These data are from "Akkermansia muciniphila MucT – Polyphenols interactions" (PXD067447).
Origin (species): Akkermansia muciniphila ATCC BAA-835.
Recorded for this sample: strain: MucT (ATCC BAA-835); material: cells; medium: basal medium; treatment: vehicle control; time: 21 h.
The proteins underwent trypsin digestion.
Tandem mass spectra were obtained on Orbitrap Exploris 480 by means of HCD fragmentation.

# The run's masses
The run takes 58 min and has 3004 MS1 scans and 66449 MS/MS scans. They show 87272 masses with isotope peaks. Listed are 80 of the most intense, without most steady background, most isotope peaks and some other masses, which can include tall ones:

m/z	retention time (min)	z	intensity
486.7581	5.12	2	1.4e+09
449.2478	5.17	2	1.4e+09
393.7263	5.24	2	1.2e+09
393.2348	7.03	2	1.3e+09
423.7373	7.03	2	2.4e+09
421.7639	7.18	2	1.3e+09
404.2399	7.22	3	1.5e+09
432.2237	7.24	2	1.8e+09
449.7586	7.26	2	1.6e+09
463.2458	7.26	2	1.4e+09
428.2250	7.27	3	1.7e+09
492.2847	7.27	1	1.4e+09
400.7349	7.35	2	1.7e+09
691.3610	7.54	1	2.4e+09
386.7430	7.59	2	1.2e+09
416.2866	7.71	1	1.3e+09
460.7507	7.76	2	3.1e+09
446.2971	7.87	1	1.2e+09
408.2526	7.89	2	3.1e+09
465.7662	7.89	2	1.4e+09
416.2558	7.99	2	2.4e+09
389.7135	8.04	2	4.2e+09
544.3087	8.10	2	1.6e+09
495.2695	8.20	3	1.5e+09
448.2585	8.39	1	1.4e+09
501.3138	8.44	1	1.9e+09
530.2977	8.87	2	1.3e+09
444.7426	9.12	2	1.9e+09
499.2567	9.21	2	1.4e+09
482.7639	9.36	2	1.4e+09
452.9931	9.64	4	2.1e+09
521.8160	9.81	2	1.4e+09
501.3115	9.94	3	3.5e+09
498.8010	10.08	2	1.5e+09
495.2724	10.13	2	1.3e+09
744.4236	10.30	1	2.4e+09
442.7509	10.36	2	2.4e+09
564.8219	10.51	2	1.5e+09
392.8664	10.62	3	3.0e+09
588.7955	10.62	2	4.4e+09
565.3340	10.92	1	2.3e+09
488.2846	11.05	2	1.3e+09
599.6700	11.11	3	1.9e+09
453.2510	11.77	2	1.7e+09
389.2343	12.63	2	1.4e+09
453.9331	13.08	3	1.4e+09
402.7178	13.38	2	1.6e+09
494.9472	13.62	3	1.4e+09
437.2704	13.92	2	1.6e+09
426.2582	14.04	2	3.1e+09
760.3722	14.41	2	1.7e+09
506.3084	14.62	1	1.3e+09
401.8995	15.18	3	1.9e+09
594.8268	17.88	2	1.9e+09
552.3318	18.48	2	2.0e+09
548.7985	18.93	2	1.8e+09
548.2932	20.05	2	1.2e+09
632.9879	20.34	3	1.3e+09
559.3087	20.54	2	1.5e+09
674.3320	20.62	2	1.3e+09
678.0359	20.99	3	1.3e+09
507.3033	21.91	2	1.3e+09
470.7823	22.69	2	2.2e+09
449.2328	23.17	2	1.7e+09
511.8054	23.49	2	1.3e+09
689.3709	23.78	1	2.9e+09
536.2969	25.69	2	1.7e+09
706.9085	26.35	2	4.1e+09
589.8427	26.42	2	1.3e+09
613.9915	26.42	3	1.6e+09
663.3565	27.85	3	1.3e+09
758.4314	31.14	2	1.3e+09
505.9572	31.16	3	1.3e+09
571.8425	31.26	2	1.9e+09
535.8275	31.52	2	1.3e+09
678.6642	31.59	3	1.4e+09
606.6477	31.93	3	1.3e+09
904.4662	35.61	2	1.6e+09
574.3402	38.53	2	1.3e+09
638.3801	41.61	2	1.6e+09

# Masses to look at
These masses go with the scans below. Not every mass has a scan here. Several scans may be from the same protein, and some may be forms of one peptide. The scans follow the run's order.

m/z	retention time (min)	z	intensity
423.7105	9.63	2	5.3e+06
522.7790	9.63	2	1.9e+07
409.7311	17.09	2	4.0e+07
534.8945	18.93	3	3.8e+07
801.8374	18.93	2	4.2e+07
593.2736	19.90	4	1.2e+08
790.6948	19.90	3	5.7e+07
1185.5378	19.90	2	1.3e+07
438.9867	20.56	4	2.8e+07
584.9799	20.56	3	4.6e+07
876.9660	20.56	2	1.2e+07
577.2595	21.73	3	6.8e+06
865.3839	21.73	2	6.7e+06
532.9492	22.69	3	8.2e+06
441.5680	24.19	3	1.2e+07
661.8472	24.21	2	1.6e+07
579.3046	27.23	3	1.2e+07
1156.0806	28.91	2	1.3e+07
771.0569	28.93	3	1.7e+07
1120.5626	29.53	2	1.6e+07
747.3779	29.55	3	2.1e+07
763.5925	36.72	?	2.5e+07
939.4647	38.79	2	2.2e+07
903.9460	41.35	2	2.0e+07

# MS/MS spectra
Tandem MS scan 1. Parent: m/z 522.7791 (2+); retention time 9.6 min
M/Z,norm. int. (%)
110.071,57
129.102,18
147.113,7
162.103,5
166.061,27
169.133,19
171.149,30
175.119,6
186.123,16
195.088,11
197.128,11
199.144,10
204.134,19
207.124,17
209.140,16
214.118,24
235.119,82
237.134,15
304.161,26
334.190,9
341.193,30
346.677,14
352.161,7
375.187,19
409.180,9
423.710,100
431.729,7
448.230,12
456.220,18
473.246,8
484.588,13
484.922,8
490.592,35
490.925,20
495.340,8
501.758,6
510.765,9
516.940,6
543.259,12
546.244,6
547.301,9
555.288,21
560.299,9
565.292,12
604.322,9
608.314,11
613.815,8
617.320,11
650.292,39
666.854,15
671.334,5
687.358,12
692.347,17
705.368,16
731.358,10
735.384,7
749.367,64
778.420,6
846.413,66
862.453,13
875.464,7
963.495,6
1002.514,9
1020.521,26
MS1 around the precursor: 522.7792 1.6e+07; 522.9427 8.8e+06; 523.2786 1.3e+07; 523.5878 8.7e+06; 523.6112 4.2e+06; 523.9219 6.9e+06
Assigned peaks: 175.119: y1 +R, 304.161: y2 +E, 650.292: y5 +KCD, 749.367: y6 +V, 375.187: y6^2, 846.413: y7 +P, 423.710: y7^2, 473.246: y8^2 +V, 199.144: b2 +VV, 731.358: y6-H2O, 171.149: a2, 543.259: int PVKCD
Plausible peptides:
* VVPVKCDER: 99%

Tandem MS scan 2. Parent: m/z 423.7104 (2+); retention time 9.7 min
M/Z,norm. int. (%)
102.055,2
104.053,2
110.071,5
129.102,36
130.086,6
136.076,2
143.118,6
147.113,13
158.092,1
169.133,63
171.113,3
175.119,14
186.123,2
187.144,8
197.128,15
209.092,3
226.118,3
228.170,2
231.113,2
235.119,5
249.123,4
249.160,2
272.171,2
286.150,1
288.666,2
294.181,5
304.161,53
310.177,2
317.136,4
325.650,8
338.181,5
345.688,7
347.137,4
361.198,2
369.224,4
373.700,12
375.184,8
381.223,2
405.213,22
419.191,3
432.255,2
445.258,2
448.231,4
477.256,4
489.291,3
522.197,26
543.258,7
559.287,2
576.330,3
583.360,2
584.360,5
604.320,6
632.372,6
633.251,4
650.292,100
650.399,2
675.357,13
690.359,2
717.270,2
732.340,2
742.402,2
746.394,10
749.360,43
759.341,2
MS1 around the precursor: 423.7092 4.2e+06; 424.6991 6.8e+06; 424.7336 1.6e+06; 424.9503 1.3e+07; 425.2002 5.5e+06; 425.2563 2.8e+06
Relative to scan 1, the neutral mass is about 198.14 Da lighter. The two peak together, so the shorter may have broken off the longer in the ion source. Shared peaks include scan 1's y1, y2, y5, y6 and y6^2.
Assigned peaks: 175.119: y1 +R, 304.161: y2 +E, 419.191: y3 +D, 522.197: y4 +C, 650.292: y5 +K, 325.650: y5^2, 749.360: y6 +V, 375.184: y6^2, 197.128: b2 +PV, 543.258: b5 +KCD, 158.092: y1-NH3, 286.150: y2-H2O, 317.136: y5-NH3^2, 732.340: y6-NH3, 169.133: a2, 228.170: int VK, 347.137: int KCD, 102.055: immonium E
Plausible peptides:
* PVKCDER: 99%

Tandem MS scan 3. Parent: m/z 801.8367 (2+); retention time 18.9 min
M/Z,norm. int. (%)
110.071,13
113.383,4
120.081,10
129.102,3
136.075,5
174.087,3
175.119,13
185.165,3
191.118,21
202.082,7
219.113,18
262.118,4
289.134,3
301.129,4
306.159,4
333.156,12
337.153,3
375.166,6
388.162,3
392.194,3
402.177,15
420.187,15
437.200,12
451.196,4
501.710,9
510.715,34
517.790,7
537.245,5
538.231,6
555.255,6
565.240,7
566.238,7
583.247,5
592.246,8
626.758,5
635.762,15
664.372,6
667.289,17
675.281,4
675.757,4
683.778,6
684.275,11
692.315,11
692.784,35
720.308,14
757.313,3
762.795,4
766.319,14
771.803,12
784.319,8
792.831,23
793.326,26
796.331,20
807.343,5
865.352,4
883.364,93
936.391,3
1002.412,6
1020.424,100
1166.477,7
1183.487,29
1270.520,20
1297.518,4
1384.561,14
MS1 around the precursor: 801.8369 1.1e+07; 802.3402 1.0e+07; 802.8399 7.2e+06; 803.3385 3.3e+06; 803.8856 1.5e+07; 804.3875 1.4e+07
Assigned peaks: 175.119: y1 +R, 306.159: y2 +M, 437.200: y3 +M, 566.238: y4 +E, 667.289: y5 +T, 796.331: y6 +E, 883.364: y7 +S, 1020.424: y8 +H, 510.715: y8^2, 1183.487: y9 +Y, 592.246: y9^2, 1270.520: y10 +S, 635.762: y10^2, 1384.561: y11 +N, 692.784: y11^2, 766.319: y12^2 +F, 219.113: b2 +AF, 333.156: b3 +N, 420.187: b4 +S, 583.247: b5 +Y, 720.308: b6 +H, 807.343: b7 +S, 936.391: b8 +E, 1166.477: b10 +TE, 1297.518: b11 +M, 289.134: y2-NH3, 865.352: y7-H2O, 1002.412: y8-H2O, 501.710: y8-H2O^2, 626.758: y10-H2O^2, 683.778: y11-H2O^2, 684.275: y11-NH3^2, 757.313: y12-H2O^2, 402.177: b4-H2O, 565.240: b5-H2O, 191.118: a2, 392.194: a4, 555.255: a5, 692.315: a6, 792.831: precursor-H2O^2, 793.326: precursor-NH3^2, 174.087: int NS-CO, 202.082: int NS, 262.118: int FN, 301.129: int YH, 388.162: int SYH, 110.071: immonium H, 120.081: immonium F, 136.075: immonium Y
Plausible peptides:
* AFNSYHSETEMMR: 99%

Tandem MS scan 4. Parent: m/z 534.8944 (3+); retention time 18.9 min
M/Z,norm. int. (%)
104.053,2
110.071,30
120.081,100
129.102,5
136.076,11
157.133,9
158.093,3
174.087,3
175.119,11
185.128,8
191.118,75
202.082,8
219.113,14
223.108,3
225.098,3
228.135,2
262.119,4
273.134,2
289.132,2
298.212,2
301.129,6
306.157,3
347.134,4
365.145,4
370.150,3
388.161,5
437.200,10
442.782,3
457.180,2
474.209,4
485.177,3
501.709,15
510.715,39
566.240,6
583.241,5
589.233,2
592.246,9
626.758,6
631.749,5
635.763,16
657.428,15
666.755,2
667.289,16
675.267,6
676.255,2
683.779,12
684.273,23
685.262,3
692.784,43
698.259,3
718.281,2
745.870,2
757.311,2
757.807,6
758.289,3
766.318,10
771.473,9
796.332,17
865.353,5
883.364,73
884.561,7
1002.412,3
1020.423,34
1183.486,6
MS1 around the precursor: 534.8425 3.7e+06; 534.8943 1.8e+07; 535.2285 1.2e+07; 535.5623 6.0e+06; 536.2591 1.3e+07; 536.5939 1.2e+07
Same neutral mass as scan 3, in a different charge state and at about the same time. Shared peaks include scan 3's y7, y8, y8^2, y9, y9^2, y10^2, y11^2 and y12^2.
Assigned peaks: 175.119: y1 +R, 306.157: y2 +M, 437.200: y3 +M, 566.240: y4 +E, 667.289: y5 +T, 796.332: y6 +E, 883.364: y7 +S, 1020.423: y8 +H, 510.715: y8^2, 1183.486: y9 +Y, 592.246: y9^2, 635.763: y10^2 +S, 692.784: y11^2 +N, 766.318: y12^2 +F, 219.113: b2 +AF, 158.093: y1-NH3, 289.132: y2-NH3, 865.353: y7-H2O, 1002.412: y8-H2O, 501.709: y8-H2O^2, 626.758: y10-H2O^2, 683.779: y11-H2O^2, 684.273: y11-NH3^2, 757.311: y12-H2O^2, 757.807: y12-NH3^2, 191.118: a2, 174.087: int NS-CO, 202.082: int NS, 225.098: int HS, 262.119: int FN, 273.134: int YH-CO, 301.129: int YH, 347.134: int NSY-H2O, 365.145: int NSY, 370.150: int SYH-H2O, 388.161: int SYH, 104.053: immonium M, 110.071: immonium H, 120.081: immonium F, 136.076: immonium Y
Plausible peptides:
* AFNSYHSETEMMR: 99%
Looks chimeric with: ALLNPATLKK (2+), giving 185.128: b2, 298.212: b3, 657.428: y6, 771.473: y7, 884.561: y8

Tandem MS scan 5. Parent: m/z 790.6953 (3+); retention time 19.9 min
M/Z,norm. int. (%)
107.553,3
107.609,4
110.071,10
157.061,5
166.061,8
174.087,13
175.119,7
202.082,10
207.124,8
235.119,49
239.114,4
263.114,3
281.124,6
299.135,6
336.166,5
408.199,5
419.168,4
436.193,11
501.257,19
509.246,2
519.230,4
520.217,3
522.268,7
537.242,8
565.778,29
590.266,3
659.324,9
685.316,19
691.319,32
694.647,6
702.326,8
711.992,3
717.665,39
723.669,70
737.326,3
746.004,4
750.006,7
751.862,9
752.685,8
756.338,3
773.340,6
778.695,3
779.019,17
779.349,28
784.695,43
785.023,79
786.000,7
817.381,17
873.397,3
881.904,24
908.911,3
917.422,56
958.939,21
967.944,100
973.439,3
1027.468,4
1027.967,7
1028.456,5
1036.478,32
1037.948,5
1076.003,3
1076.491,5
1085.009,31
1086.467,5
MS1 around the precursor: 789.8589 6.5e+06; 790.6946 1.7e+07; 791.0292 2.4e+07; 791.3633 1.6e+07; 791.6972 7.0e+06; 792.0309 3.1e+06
Assigned peaks: 175.119: y1 +R, 522.268: y4 +PYS, 659.324: y5 +H, 501.257: y7^2 +WR, 565.778: y8^2 +E, 702.326: y11^2 +SAD, 751.862: y12^2 +V, 817.381: y13^2 +M, 881.904: y14^2 +E, 917.422: y15^2 +A, 967.944: y16^2 +T, 1036.478: y17^2 +H, 691.319: y17^3, 1085.009: y18^2 +P, 723.669: y18^3, 752.685: y19^3 +S, 202.082: b2 +NS, 299.135: b3 +P, 436.193: b4 +H, 537.242: b5 +T, 737.326: b7 +AE, 973.439: b17^2, 873.397: y14-NH3^2, 908.911: y15-NH3^2, 958.939: y16-H2O^2, 1027.468: y17-H2O^2, 1027.967: y17-NH3^2, 1076.003: y18-H2O^2, 1076.491: y18-NH3^2, 281.124: b3-H2O, 419.168: b4-NH3, 519.230: b5-H2O, 520.217: b5-NH3, 590.266: b6-H2O, 174.087: a2, 408.199: a4, 509.246: a5, 784.695: precursor-H2O^3, 785.023: precursor-NH3^3, 207.124: int PH-CO, 235.119: int PH, 239.114: int HT, 336.166: int PHT, 110.071: immonium H
Plausible peptides:
* NSPHTAEMVSADEWRHPYSR: 99%

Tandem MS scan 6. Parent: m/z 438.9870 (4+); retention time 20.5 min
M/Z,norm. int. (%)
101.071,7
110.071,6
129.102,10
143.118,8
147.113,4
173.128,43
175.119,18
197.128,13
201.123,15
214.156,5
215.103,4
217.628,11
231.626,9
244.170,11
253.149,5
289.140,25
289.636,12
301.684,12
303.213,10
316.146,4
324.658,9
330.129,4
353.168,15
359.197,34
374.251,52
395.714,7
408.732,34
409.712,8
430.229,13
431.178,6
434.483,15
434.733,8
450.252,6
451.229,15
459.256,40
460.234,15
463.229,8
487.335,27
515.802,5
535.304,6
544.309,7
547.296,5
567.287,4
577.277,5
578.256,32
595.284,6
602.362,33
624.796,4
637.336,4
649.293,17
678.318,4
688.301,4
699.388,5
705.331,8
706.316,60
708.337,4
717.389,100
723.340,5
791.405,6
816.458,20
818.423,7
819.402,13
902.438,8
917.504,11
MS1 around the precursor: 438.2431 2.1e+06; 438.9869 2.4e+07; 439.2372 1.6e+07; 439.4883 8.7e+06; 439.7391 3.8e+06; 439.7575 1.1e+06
Assigned peaks: 175.119: y1 +R, 303.213: y2 +K, 374.251: y3 +A, 487.335: y4 +I, 244.170: y4^2, 602.362: y5 +D, 301.684: y5^2, 717.389: y6 +D, 359.197: y6^2, 816.458: y7 +V, 408.732: y7^2, 917.504: y8 +T, 459.256: y8^2, 515.802: y9^2 +L, 544.309: y10^2 +G, 637.336: y12^2 +DA, 595.284: b5, 723.340: b7 +AG, 450.252: y8-H2O^2, 535.304: y10-H2O^2, 463.229: b4-NH3, 231.626: b4-H2O^2, 577.277: b5-H2O, 578.256: b5-NH3, 289.140: b5-H2O^2, 289.636: b5-NH3^2, 649.293: b6-NH3, 324.658: b6-H2O^2, 705.331: b7-H2O, 706.316: b7-NH3, 353.168: b7-H2O^2, 818.423: b8-H2O, 819.402: b8-NH3, 409.712: b8-H2O^2, 460.234: b9-H2O^2, 567.287: b11-H2O^2, 624.796: b12-H2O^2, 101.071: a1, 214.156: a2, 434.483: precursor-H2O^4, 434.733: precursor-NH3^4, 173.128: int TV-CO, 201.123: int TV, 215.103: int VD, 330.129: int VDD, 431.178: int TVDD, 110.071: immonium H
Plausible peptides:
* QLTHDAGLTVDDIAKR: 99%

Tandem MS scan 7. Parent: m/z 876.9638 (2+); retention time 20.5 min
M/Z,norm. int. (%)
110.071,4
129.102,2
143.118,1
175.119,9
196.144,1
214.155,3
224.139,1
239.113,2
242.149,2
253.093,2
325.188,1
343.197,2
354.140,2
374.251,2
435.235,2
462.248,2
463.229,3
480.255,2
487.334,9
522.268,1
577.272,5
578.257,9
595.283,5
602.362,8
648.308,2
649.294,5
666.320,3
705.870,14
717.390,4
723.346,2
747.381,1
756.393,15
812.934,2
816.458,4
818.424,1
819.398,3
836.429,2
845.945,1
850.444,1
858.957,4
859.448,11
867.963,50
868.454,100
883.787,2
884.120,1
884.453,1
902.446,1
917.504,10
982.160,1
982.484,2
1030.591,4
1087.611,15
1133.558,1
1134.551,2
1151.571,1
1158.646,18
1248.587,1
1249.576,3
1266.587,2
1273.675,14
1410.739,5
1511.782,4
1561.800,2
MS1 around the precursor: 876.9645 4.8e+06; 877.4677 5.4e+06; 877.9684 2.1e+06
The same neutral mass as scan 6, in a different charge state and at about the same time. Shared peaks include that scan's b7, y1, y3, y4, y5, y6, y7 and y8.
Assigned peaks: 175.119: y1 +R, 374.251: y3 +AK, 487.334: y4 +I, 602.362: y5 +D, 717.390: y6 +D, 816.458: y7 +V, 917.504: y8 +T, 1030.591: y9 +L, 1087.611: y10 +G, 1158.646: y11 +A, 1273.675: y12 +D, 1410.739: y13 +H, 705.870: y13^2, 1511.782: y14 +T, 756.393: y14^2, 812.934: y15^2 +L, 242.149: b2 +QL, 343.197: b3 +T, 480.255: b4 +H, 595.283: b5 +D, 666.320: b6 +A, 723.346: b7 +G, 836.429: b8 +L, 1151.571: b11 +TVD, 1266.587: b12 +D, 224.139: b2-H2O, 325.188: b3-H2O, 462.248: b4-H2O, 463.229: b4-NH3, 577.272: b5-H2O, 578.257: b5-NH3, 648.308: b6-H2O, 649.294: b6-NH3, 819.398: b8-NH3, 1133.558: b11-H2O, 1134.551: b11-NH3, 1248.587: b12-H2O, 1249.576: b12-NH3, 214.155: a2, 867.963: precursor-H2O^2, 868.454: precursor-NH3^2, 239.113: int TH, 253.093: int HD, 354.140: int THD, 110.071: immonium H
Plausible peptides:
* QLTHDAGLTVDDIAKR: 99%

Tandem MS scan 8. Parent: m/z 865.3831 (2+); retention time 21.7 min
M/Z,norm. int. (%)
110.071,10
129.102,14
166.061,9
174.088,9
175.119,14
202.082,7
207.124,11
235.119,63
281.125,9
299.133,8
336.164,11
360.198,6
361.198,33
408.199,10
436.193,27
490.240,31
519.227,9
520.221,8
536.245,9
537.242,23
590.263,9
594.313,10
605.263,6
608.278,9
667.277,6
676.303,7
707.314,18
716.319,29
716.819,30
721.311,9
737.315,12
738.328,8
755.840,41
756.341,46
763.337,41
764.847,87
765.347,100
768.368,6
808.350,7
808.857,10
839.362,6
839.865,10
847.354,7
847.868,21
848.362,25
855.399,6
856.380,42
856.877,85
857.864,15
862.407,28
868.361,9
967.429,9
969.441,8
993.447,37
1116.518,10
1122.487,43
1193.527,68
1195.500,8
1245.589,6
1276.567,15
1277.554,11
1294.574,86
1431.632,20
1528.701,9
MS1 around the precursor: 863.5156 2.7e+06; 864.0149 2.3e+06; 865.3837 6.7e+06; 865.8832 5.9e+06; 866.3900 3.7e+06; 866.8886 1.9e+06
Compared with scan 5, the neutral mass is about 640.31 Da lighter. The peaks in common include scan 5's b2, b3, b4, b5, b7 and y1. Moved by the same mass, divided by the ion's charge: scan 5's y17^2 to 716.319 (y12^2 here), y18^2 to 764.847 (y13^2 here).
Assigned peaks: 175.119: y1 +R, 361.198: y2 +W, 490.240: y3 +E, 605.263: y4 +D, 676.303: y5 +A, 763.337: y6 +S, 862.407: y7 +V, 993.447: y8 +M, 1122.487: y9 +E, 1193.527: y10 +A, 1294.574: y11 +T, 1431.632: y12 +H, 716.319: y12^2, 764.847: y13^2 +P, 202.082: b2 +NS, 299.133: b3 +P, 436.193: b4 +H, 537.242: b5 +T, 608.278: b6 +A, 737.315: b7 +E, 868.361: b8 +M, 967.429: b9 +V, 1276.567: y11-H2O, 1277.554: y11-NH3, 707.314: y12-H2O^2, 755.840: y13-H2O^2, 281.125: b3-H2O, 519.227: b5-H2O, 590.263: b6-H2O, 174.088: a2, 408.199: a4, 856.380: precursor-H2O^2, 856.877: precursor-NH3^2, 207.124: int PH-CO, 235.119: int PH, 336.164: int PHT, 536.245: int PHTAE, 110.071: immonium H, 716.819: y12^2 isotope, 756.341: y13-H2O^2 isotope, 765.347: y13^2 isotope
Plausible peptides:
* NSPHTAEMVSADEWR: 99%

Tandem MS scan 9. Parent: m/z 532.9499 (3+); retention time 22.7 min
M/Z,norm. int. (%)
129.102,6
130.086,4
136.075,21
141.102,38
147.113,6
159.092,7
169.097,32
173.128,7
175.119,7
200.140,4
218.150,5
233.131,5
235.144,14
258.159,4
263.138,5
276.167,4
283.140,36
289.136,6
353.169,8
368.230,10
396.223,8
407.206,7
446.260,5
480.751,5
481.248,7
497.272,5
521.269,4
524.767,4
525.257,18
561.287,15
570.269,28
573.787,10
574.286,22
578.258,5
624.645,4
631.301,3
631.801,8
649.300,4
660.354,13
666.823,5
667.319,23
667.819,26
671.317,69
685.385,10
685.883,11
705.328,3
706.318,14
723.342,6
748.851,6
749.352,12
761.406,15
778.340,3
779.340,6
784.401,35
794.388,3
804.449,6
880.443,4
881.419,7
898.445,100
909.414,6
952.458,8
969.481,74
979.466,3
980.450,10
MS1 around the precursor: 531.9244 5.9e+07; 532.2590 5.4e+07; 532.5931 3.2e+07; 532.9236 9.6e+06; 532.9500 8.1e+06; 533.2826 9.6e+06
Relative to scan 6, this peptide measures about 156.09 Da lighter. The peaks in common include scan 6's b7. Shifted by that mass: scan 6's y5 to 446.260 (y4 here), y6 to 561.287 (y5 here), y7 to 660.354 (y6 here), y8 to 761.406 (y7 here).
Assigned peaks: 147.113: y1 +K, 218.150: y2 +A, 446.260: y4 +DI, 561.287: y5 +D, 660.354: y6 +V, 761.406: y7 +T, 723.342: b7, 129.102: y1-H2O, 130.086: y1-NH3, 200.140: y2-H2O, 578.258: b5-NH3, 289.136: b5-H2O^2, 705.328: b7-H2O, 706.318: b7-NH3, 353.169: b7-H2O^2
Plausible peptides:
* QLTHDAGLTVDDIAK: 90%

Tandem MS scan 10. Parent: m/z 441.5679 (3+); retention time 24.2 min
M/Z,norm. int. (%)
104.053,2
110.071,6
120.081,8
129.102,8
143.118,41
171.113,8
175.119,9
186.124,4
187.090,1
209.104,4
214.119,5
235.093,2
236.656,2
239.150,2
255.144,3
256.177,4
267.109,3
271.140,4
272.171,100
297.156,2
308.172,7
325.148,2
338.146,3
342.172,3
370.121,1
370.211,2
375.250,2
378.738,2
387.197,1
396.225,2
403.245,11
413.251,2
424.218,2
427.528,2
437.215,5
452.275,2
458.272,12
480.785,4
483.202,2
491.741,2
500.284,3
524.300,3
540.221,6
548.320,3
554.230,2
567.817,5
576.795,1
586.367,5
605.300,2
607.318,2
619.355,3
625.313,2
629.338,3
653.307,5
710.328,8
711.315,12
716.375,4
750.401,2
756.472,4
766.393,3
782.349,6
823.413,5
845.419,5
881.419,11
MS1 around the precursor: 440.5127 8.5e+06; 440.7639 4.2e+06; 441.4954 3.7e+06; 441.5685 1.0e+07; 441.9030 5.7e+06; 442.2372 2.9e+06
Assigned peaks: 175.119: y1 +R, 272.171: y2 +P, 387.197: y3 +D, 500.284: y4 +L, 716.375: y6 +CI, 845.419: y7 +E, 491.741: y8^2 +H, 576.795: y10^2 +VA, 171.113: b2 +GL, 607.318: b6, 710.328: b7 +C, 823.413: b8 +I, 255.144: y2-NH3, 143.118: a2, 209.104: int AH, 267.109: int HE, 308.172: int VAH, 338.146: int AHE, 437.215: int VAHE, 483.202: int HECI, 110.071: immonium H
Plausible peptides:
* GLVAHECILDPR: 99%
Looks chimeric with: VRFPESSGFGIKPVSR (4+), giving 256.177: b2, 403.245: b3, 458.272: y4, 586.367: y5, 629.338: b5, 756.472: y7

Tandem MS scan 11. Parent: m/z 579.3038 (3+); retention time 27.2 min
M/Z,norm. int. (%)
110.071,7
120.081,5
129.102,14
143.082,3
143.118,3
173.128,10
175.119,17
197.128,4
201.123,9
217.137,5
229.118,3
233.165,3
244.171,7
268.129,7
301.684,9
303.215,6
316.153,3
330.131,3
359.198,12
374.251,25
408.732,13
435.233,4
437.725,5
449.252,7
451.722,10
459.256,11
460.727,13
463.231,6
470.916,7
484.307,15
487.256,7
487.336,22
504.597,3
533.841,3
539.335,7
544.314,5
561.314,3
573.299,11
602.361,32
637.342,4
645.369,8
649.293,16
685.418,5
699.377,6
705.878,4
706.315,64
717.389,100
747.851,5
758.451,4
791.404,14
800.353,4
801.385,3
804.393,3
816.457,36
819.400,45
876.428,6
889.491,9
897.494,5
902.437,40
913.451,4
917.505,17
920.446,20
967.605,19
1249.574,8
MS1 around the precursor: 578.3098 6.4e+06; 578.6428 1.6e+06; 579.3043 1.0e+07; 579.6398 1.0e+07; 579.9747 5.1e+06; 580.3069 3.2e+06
Against scan 7, the neutral mass is about 17.02 Da lighter. The peaks in common include scan 7's y1, y3, y4, y5, y6, y7 and y8. Moved by the same mass: that scan's b4 to 463.231, b6 to 649.293, b7 to 706.315, b8 to 819.400, b12 to 1249.574.
Assigned peaks: 175.119: y1 +R, 303.215: y2 +K, 374.251: y3 +A, 487.336: y4 +I, 244.171: y4^2, 602.361: y5 +D, 301.684: y5^2, 717.389: y6 +D, 359.198: y6^2, 816.457: y7 +V, 408.732: y7^2, 917.505: y8 +T, 459.256: y8^2, 544.314: y10^2 +GL, 637.342: y12^2 +DA, 470.916: y13^3 +H, 504.597: y14^3 +T, 463.231: b4, 649.293: b6 +DA, 706.315: b7 +G, 819.400: b8 +L, 920.446: b9 +T, 460.727: b9^2, 1249.574: b12 +VDD, 699.377: y6-H2O, 801.385: b8-H2O, 902.437: b9-H2O, 451.722: b9-H2O^2, 197.128: a2, 435.233: a4, 791.404: a8, 573.299: precursor-H2O^3, 173.128: int TV-CO, 201.123: int TV, 229.118: int DI, 316.153: int TVD, 330.131: int VDD, 110.071: immonium H
Plausible peptides:
* [-17.0265]-QLTHDAGLTVDDIAKR: 99%

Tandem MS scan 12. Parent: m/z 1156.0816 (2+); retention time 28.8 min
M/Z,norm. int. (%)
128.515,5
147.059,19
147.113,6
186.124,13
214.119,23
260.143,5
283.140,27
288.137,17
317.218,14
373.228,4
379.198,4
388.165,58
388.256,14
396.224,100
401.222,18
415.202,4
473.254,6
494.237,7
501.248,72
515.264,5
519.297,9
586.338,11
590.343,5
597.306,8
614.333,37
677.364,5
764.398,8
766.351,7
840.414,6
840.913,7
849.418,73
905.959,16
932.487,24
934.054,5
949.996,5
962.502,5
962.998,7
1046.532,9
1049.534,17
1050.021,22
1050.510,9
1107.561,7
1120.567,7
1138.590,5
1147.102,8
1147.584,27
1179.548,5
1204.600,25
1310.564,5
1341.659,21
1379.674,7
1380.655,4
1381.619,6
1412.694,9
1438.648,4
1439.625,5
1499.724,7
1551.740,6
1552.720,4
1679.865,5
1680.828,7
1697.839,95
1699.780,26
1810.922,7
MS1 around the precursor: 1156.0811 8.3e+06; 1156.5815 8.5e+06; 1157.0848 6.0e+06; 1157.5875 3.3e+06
Assigned peaks: 147.113: y1 +K, 317.218: y3 +GL, 388.256: y4 +A, 519.297: y5 +M, 677.364: y7 +SA, 764.398: y8 +S, 932.487: y10 +PA, 1046.532: y11 +N, 1147.584: y12 +T, 1204.600: y13 +G, 1341.659: y14 +H, 1412.694: y15 +A, 1499.724: y16 +S, 1697.839: y18 +PT, 849.418: y18^2, 1810.922: y19 +I, 905.959: y19^2, 962.502: y20^2 +L, 1049.534: y21^2 +C[+71.0371], 214.119: b2 +NV, 388.165: b3 +C[+71.0371], 501.248: b4 +L, 614.333: b5 +I, 1107.561: b10, 1379.674: b13 +GTN, 840.414: y18-H2O^2, 597.306: b5-NH3, 186.124: a2, 473.254: a4, 586.338: a5, 260.143: int C[+71.0371]L-CO, 283.140: int NPA, 288.137: int C[+71.0371]L, 401.222: int C[+71.0371]LI, 494.237: int PTSAH, 840.913: y18-H2O^2 isotope, 962.998: y20^2 isotope
Plausible peptides:
* NVC[+71.0371]LIPTSAHGTNPASSAMAGLK: 90%

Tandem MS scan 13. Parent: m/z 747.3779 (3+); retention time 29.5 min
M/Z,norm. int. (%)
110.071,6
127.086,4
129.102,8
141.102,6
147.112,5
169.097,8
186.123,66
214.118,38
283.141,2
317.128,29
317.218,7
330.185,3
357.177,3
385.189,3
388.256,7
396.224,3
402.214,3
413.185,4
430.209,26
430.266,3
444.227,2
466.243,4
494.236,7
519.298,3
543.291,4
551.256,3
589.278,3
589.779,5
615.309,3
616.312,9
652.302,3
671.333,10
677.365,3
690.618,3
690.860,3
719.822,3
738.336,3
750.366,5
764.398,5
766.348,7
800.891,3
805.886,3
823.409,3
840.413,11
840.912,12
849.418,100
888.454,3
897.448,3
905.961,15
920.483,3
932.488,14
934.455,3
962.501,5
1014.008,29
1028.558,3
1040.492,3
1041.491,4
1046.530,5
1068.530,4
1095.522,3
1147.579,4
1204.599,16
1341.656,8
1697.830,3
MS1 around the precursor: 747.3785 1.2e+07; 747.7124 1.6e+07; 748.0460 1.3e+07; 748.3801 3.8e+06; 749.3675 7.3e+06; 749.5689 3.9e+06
Relative to scan 12, the neutral mass is about 71.04 Da lighter. The peaks in common include that scan's y11, y12, y13, y14, y18, y18^2, y19^2 and y20^2. Moved by the same mass, divided by the ion's charge: that scan's b3 to 317.128, b4 to 430.209, b5 to 543.291, y21^2 to 1014.008.
Assigned peaks: 147.112: y1 +K, 317.218: y3 +GL, 388.256: y4 +A, 519.298: y5 +M, 677.365: y7 +SA, 764.398: y8 +S, 932.488: y10 +PA, 1046.530: y11 +N, 1147.579: y12 +T, 1204.599: y13 +G, 1341.656: y14 +H, 671.333: y14^2, 750.366: y16^2 +SA, 800.891: y17^2 +T, 1697.830: y18 +P, 849.418: y18^2, 905.961: y19^2 +I, 962.501: y20^2 +L, 1014.008: y21^2 +C, 214.118: b2 +NV, 317.128: b3 +C, 430.209: b4 +L, 543.291: b5 +I, 129.102: y1-H2O, 330.185: y7-H2O^2, 840.413: y18-H2O^2, 840.912: y18-NH3^2, 897.448: y19-NH3^2, 413.185: b4-NH3, 186.123: a2, 402.214: a4, 141.102: int PA-CO, 169.097: int PA, 283.141: int NPA, 357.177: int PTSA, 494.236: int PTSAH, 551.256: int PTSAHG, 110.071: immonium H
Plausible peptides:
* NVCLIPTSAHGTNPASSAMAGLK: 99%

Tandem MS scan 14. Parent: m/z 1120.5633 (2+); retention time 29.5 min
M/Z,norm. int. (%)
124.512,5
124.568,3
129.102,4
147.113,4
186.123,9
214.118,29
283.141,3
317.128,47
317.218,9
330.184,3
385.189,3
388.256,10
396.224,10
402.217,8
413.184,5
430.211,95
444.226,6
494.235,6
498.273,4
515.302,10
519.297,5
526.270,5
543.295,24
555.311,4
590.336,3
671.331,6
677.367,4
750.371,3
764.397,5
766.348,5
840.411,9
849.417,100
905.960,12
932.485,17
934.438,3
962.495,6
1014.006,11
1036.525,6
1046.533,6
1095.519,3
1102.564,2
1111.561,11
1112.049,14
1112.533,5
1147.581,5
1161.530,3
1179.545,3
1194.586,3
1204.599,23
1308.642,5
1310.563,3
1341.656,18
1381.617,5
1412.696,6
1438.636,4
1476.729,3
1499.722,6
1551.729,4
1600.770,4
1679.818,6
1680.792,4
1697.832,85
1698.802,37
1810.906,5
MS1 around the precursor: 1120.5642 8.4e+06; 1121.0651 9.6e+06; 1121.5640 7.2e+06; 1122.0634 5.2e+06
The same neutral mass as scan 13, at another charge and at about the same time. The peaks in common include scan 13's y14, y14^2, y16^2, y18, y18^2, y19^2, y20^2 and y21^2.
Assigned peaks: 147.113: y1 +K, 317.218: y3 +GL, 388.256: y4 +A, 519.297: y5 +M, 590.336: y6 +A, 677.367: y7 +S, 764.397: y8 +S, 932.485: y10 +PA, 1046.533: y11 +N, 1147.581: y12 +T, 1204.599: y13 +G, 1341.656: y14 +H, 671.331: y14^2, 1412.696: y15 +A, 1499.722: y16 +S, 750.371: y16^2, 1600.770: y17 +T, 1697.832: y18 +P, 849.417: y18^2, 1810.906: y19 +I, 905.960: y19^2, 962.495: y20^2 +L, 1014.006: y21^2 +C, 214.118: b2 +NV, 317.128: b3 +C, 430.211: b4 +L, 543.295: b5 +I, 1036.525: b10, 1194.586: b12 +GT, 1308.642: b13 +N, 1476.729: b15 +PA, 129.102: y1-H2O, 1679.818: y18-H2O, 1680.792: y18-NH3, 840.411: y18-H2O^2, 413.184: b4-NH3, 526.270: b5-NH3, 186.123: a2, 402.217: a4, 515.302: a5, 1111.561: precursor-H2O^2, 1112.049: precursor-NH3^2, 283.141: int NPA, 330.184: int CLI, 494.235: int PTSAH
Plausible peptides:
* NVCLIPTSAHGTNPASSAMAGLK: 99%

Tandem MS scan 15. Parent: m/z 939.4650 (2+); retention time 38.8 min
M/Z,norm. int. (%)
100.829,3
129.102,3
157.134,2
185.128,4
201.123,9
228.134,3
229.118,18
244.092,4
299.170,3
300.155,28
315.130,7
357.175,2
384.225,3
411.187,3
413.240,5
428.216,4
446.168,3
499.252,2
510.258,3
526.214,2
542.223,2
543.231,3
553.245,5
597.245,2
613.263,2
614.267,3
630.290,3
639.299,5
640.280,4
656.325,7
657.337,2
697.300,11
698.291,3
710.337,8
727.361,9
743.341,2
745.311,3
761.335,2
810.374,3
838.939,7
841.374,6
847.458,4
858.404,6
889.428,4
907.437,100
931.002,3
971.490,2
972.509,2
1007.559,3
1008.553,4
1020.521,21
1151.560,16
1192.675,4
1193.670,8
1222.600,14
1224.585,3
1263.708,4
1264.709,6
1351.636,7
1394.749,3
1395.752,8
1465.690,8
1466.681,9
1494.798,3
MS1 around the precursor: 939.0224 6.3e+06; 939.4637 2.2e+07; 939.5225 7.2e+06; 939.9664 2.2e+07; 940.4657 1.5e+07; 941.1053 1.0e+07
Assigned peaks: 553.245: y4, 640.280: y5 +S, 697.300: y6 +G, 907.437: y8 +PL, 1020.521: y9 +I, 1151.560: y10 +M, 1222.600: y11 +A, 1351.636: y12 +E, 1465.690: y13 +N, 229.118: b2 +DL, 300.155: b3 +A, 413.240: b4 +L, 656.325: b6 +NE, 727.361: b7 +A, 858.404: b8 +M, 971.490: b9 +I, 129.102: y1-H2O, 889.428: y8-H2O, 510.258: b5-NH3, 639.299: b6-NH3, 710.337: b7-NH3, 841.374: b8-NH3, 201.123: a2, 157.134: int LA-CO, 185.128: int LA, 228.134: int LN, 244.092: int NE, 299.170: int ALN, 315.130: int NEA, 357.175: int LNE, 428.216: int ALNE, 446.168: int NEAM, 630.290: int PLGSC[+71.0371]T
Plausible peptides:
* DLALNEAMIPLGSC[+71.0371]TMK: 70%
* none of these: 30%

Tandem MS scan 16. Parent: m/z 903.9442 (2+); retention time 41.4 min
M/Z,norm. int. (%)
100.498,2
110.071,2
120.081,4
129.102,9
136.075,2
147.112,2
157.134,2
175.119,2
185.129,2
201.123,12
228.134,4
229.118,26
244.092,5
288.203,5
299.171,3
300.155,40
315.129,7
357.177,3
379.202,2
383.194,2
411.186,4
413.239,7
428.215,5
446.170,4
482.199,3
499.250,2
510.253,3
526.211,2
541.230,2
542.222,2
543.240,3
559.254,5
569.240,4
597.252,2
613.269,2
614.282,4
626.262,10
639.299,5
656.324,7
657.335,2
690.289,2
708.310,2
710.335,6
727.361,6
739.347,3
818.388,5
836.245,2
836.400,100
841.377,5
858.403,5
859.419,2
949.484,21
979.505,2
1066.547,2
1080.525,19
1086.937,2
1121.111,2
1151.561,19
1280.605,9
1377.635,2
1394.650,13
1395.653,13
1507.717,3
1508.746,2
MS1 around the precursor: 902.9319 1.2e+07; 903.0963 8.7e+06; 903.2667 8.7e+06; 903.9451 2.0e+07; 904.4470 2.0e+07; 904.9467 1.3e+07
Assigned peaks: 147.112: y1 +K, 379.202: y3 +TM, 569.240: y5 +SC, 626.262: y6 +G, 739.347: y7 +L, 836.400: y8 +P, 949.484: y9 +I, 1080.525: y10 +M, 1151.561: y11 +A, 1280.605: y12 +E, 1394.650: y13 +N, 1507.717: y14 +L, 229.118: b2 +DL, 300.155: b3 +A, 413.239: b4 +L, 656.324: b6 +NE, 727.361: b7 +A, 858.403: b8 +M, 129.102: y1-H2O, 818.388: y8-H2O, 510.253: b5-NH3, 639.299: b6-NH3, 710.335: b7-NH3, 841.377: b8-NH3, 201.123: a2, 157.134: int LA-CO, 185.129: int LA, 228.134: int LN, 244.092: int NE, 299.171: int ALN, 315.129: int NEA, 357.177: int LNE, 428.215: int ALNE, 446.170: int NEAM, 559.254: int PLGSCT, 1395.653: y13 isotope
Plausible peptides:
* DLALNEAMIPLGSCTMK: 99%

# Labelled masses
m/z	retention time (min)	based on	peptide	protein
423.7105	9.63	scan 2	PVKCDER	gcvP
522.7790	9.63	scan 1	VVPVKCDER	gcvP
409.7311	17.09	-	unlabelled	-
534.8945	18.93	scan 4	AFNSYHSETEMMR	gcvP
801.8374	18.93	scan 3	AFNSYHSETEMMR	gcvP
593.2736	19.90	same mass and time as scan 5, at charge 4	NSPHTAEMVSADEWRHPYSR	gcvP
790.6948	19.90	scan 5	NSPHTAEMVSADEWRHPYSR	gcvP
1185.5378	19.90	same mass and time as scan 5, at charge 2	NSPHTAEMVSADEWRHPYSR	gcvP
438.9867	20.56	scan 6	QLTHDAGLTVDDIAKR	gcvP
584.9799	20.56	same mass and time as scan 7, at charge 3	QLTHDAGLTVDDIAKR	gcvP
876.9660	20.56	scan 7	QLTHDAGLTVDDIAKR	gcvP
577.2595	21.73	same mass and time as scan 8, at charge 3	NSPHTAEMVSADEWR	gcvP
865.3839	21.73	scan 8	NSPHTAEMVSADEWR	gcvP
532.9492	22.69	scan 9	QLTHDAGLTVDDIAK	gcvP
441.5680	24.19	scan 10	GLVAHECILDPR	gcvP
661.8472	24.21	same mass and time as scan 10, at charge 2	GLVAHECILDPR	gcvP
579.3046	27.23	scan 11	[-17.0265]-QLTHDAGLTVDDIAKR	gcvP
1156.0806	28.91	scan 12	NVC[+71.0371]LIPTSAHGTNPASSAMAGLK	gcvP
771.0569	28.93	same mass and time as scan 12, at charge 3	NVC[+71.0371]LIPTSAHGTNPASSAMAGLK	gcvP
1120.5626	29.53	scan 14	NVCLIPTSAHGTNPASSAMAGLK	gcvP
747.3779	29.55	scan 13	NVCLIPTSAHGTNPASSAMAGLK	gcvP
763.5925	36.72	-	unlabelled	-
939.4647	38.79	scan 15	DLALNEAMIPLGSC[+71.0371]TMK (uncertain)	gcvP, if the peptide is right
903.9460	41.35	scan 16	DLALNEAMIPLGSCTMK	gcvP

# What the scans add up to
- Scans 1, 2, 3, 4, 5, 6, 7, 8, 9, 10, 11, 12, 13, 14 and 16: 10 peptides of Glycine dehydrogenase (decarboxylating) (gcvP, B2UNH4). These scans cover residues 466-478, 487-503, 584-615, 792-819 and 882-901 of its 948 residues. Scan 15 may belong here too.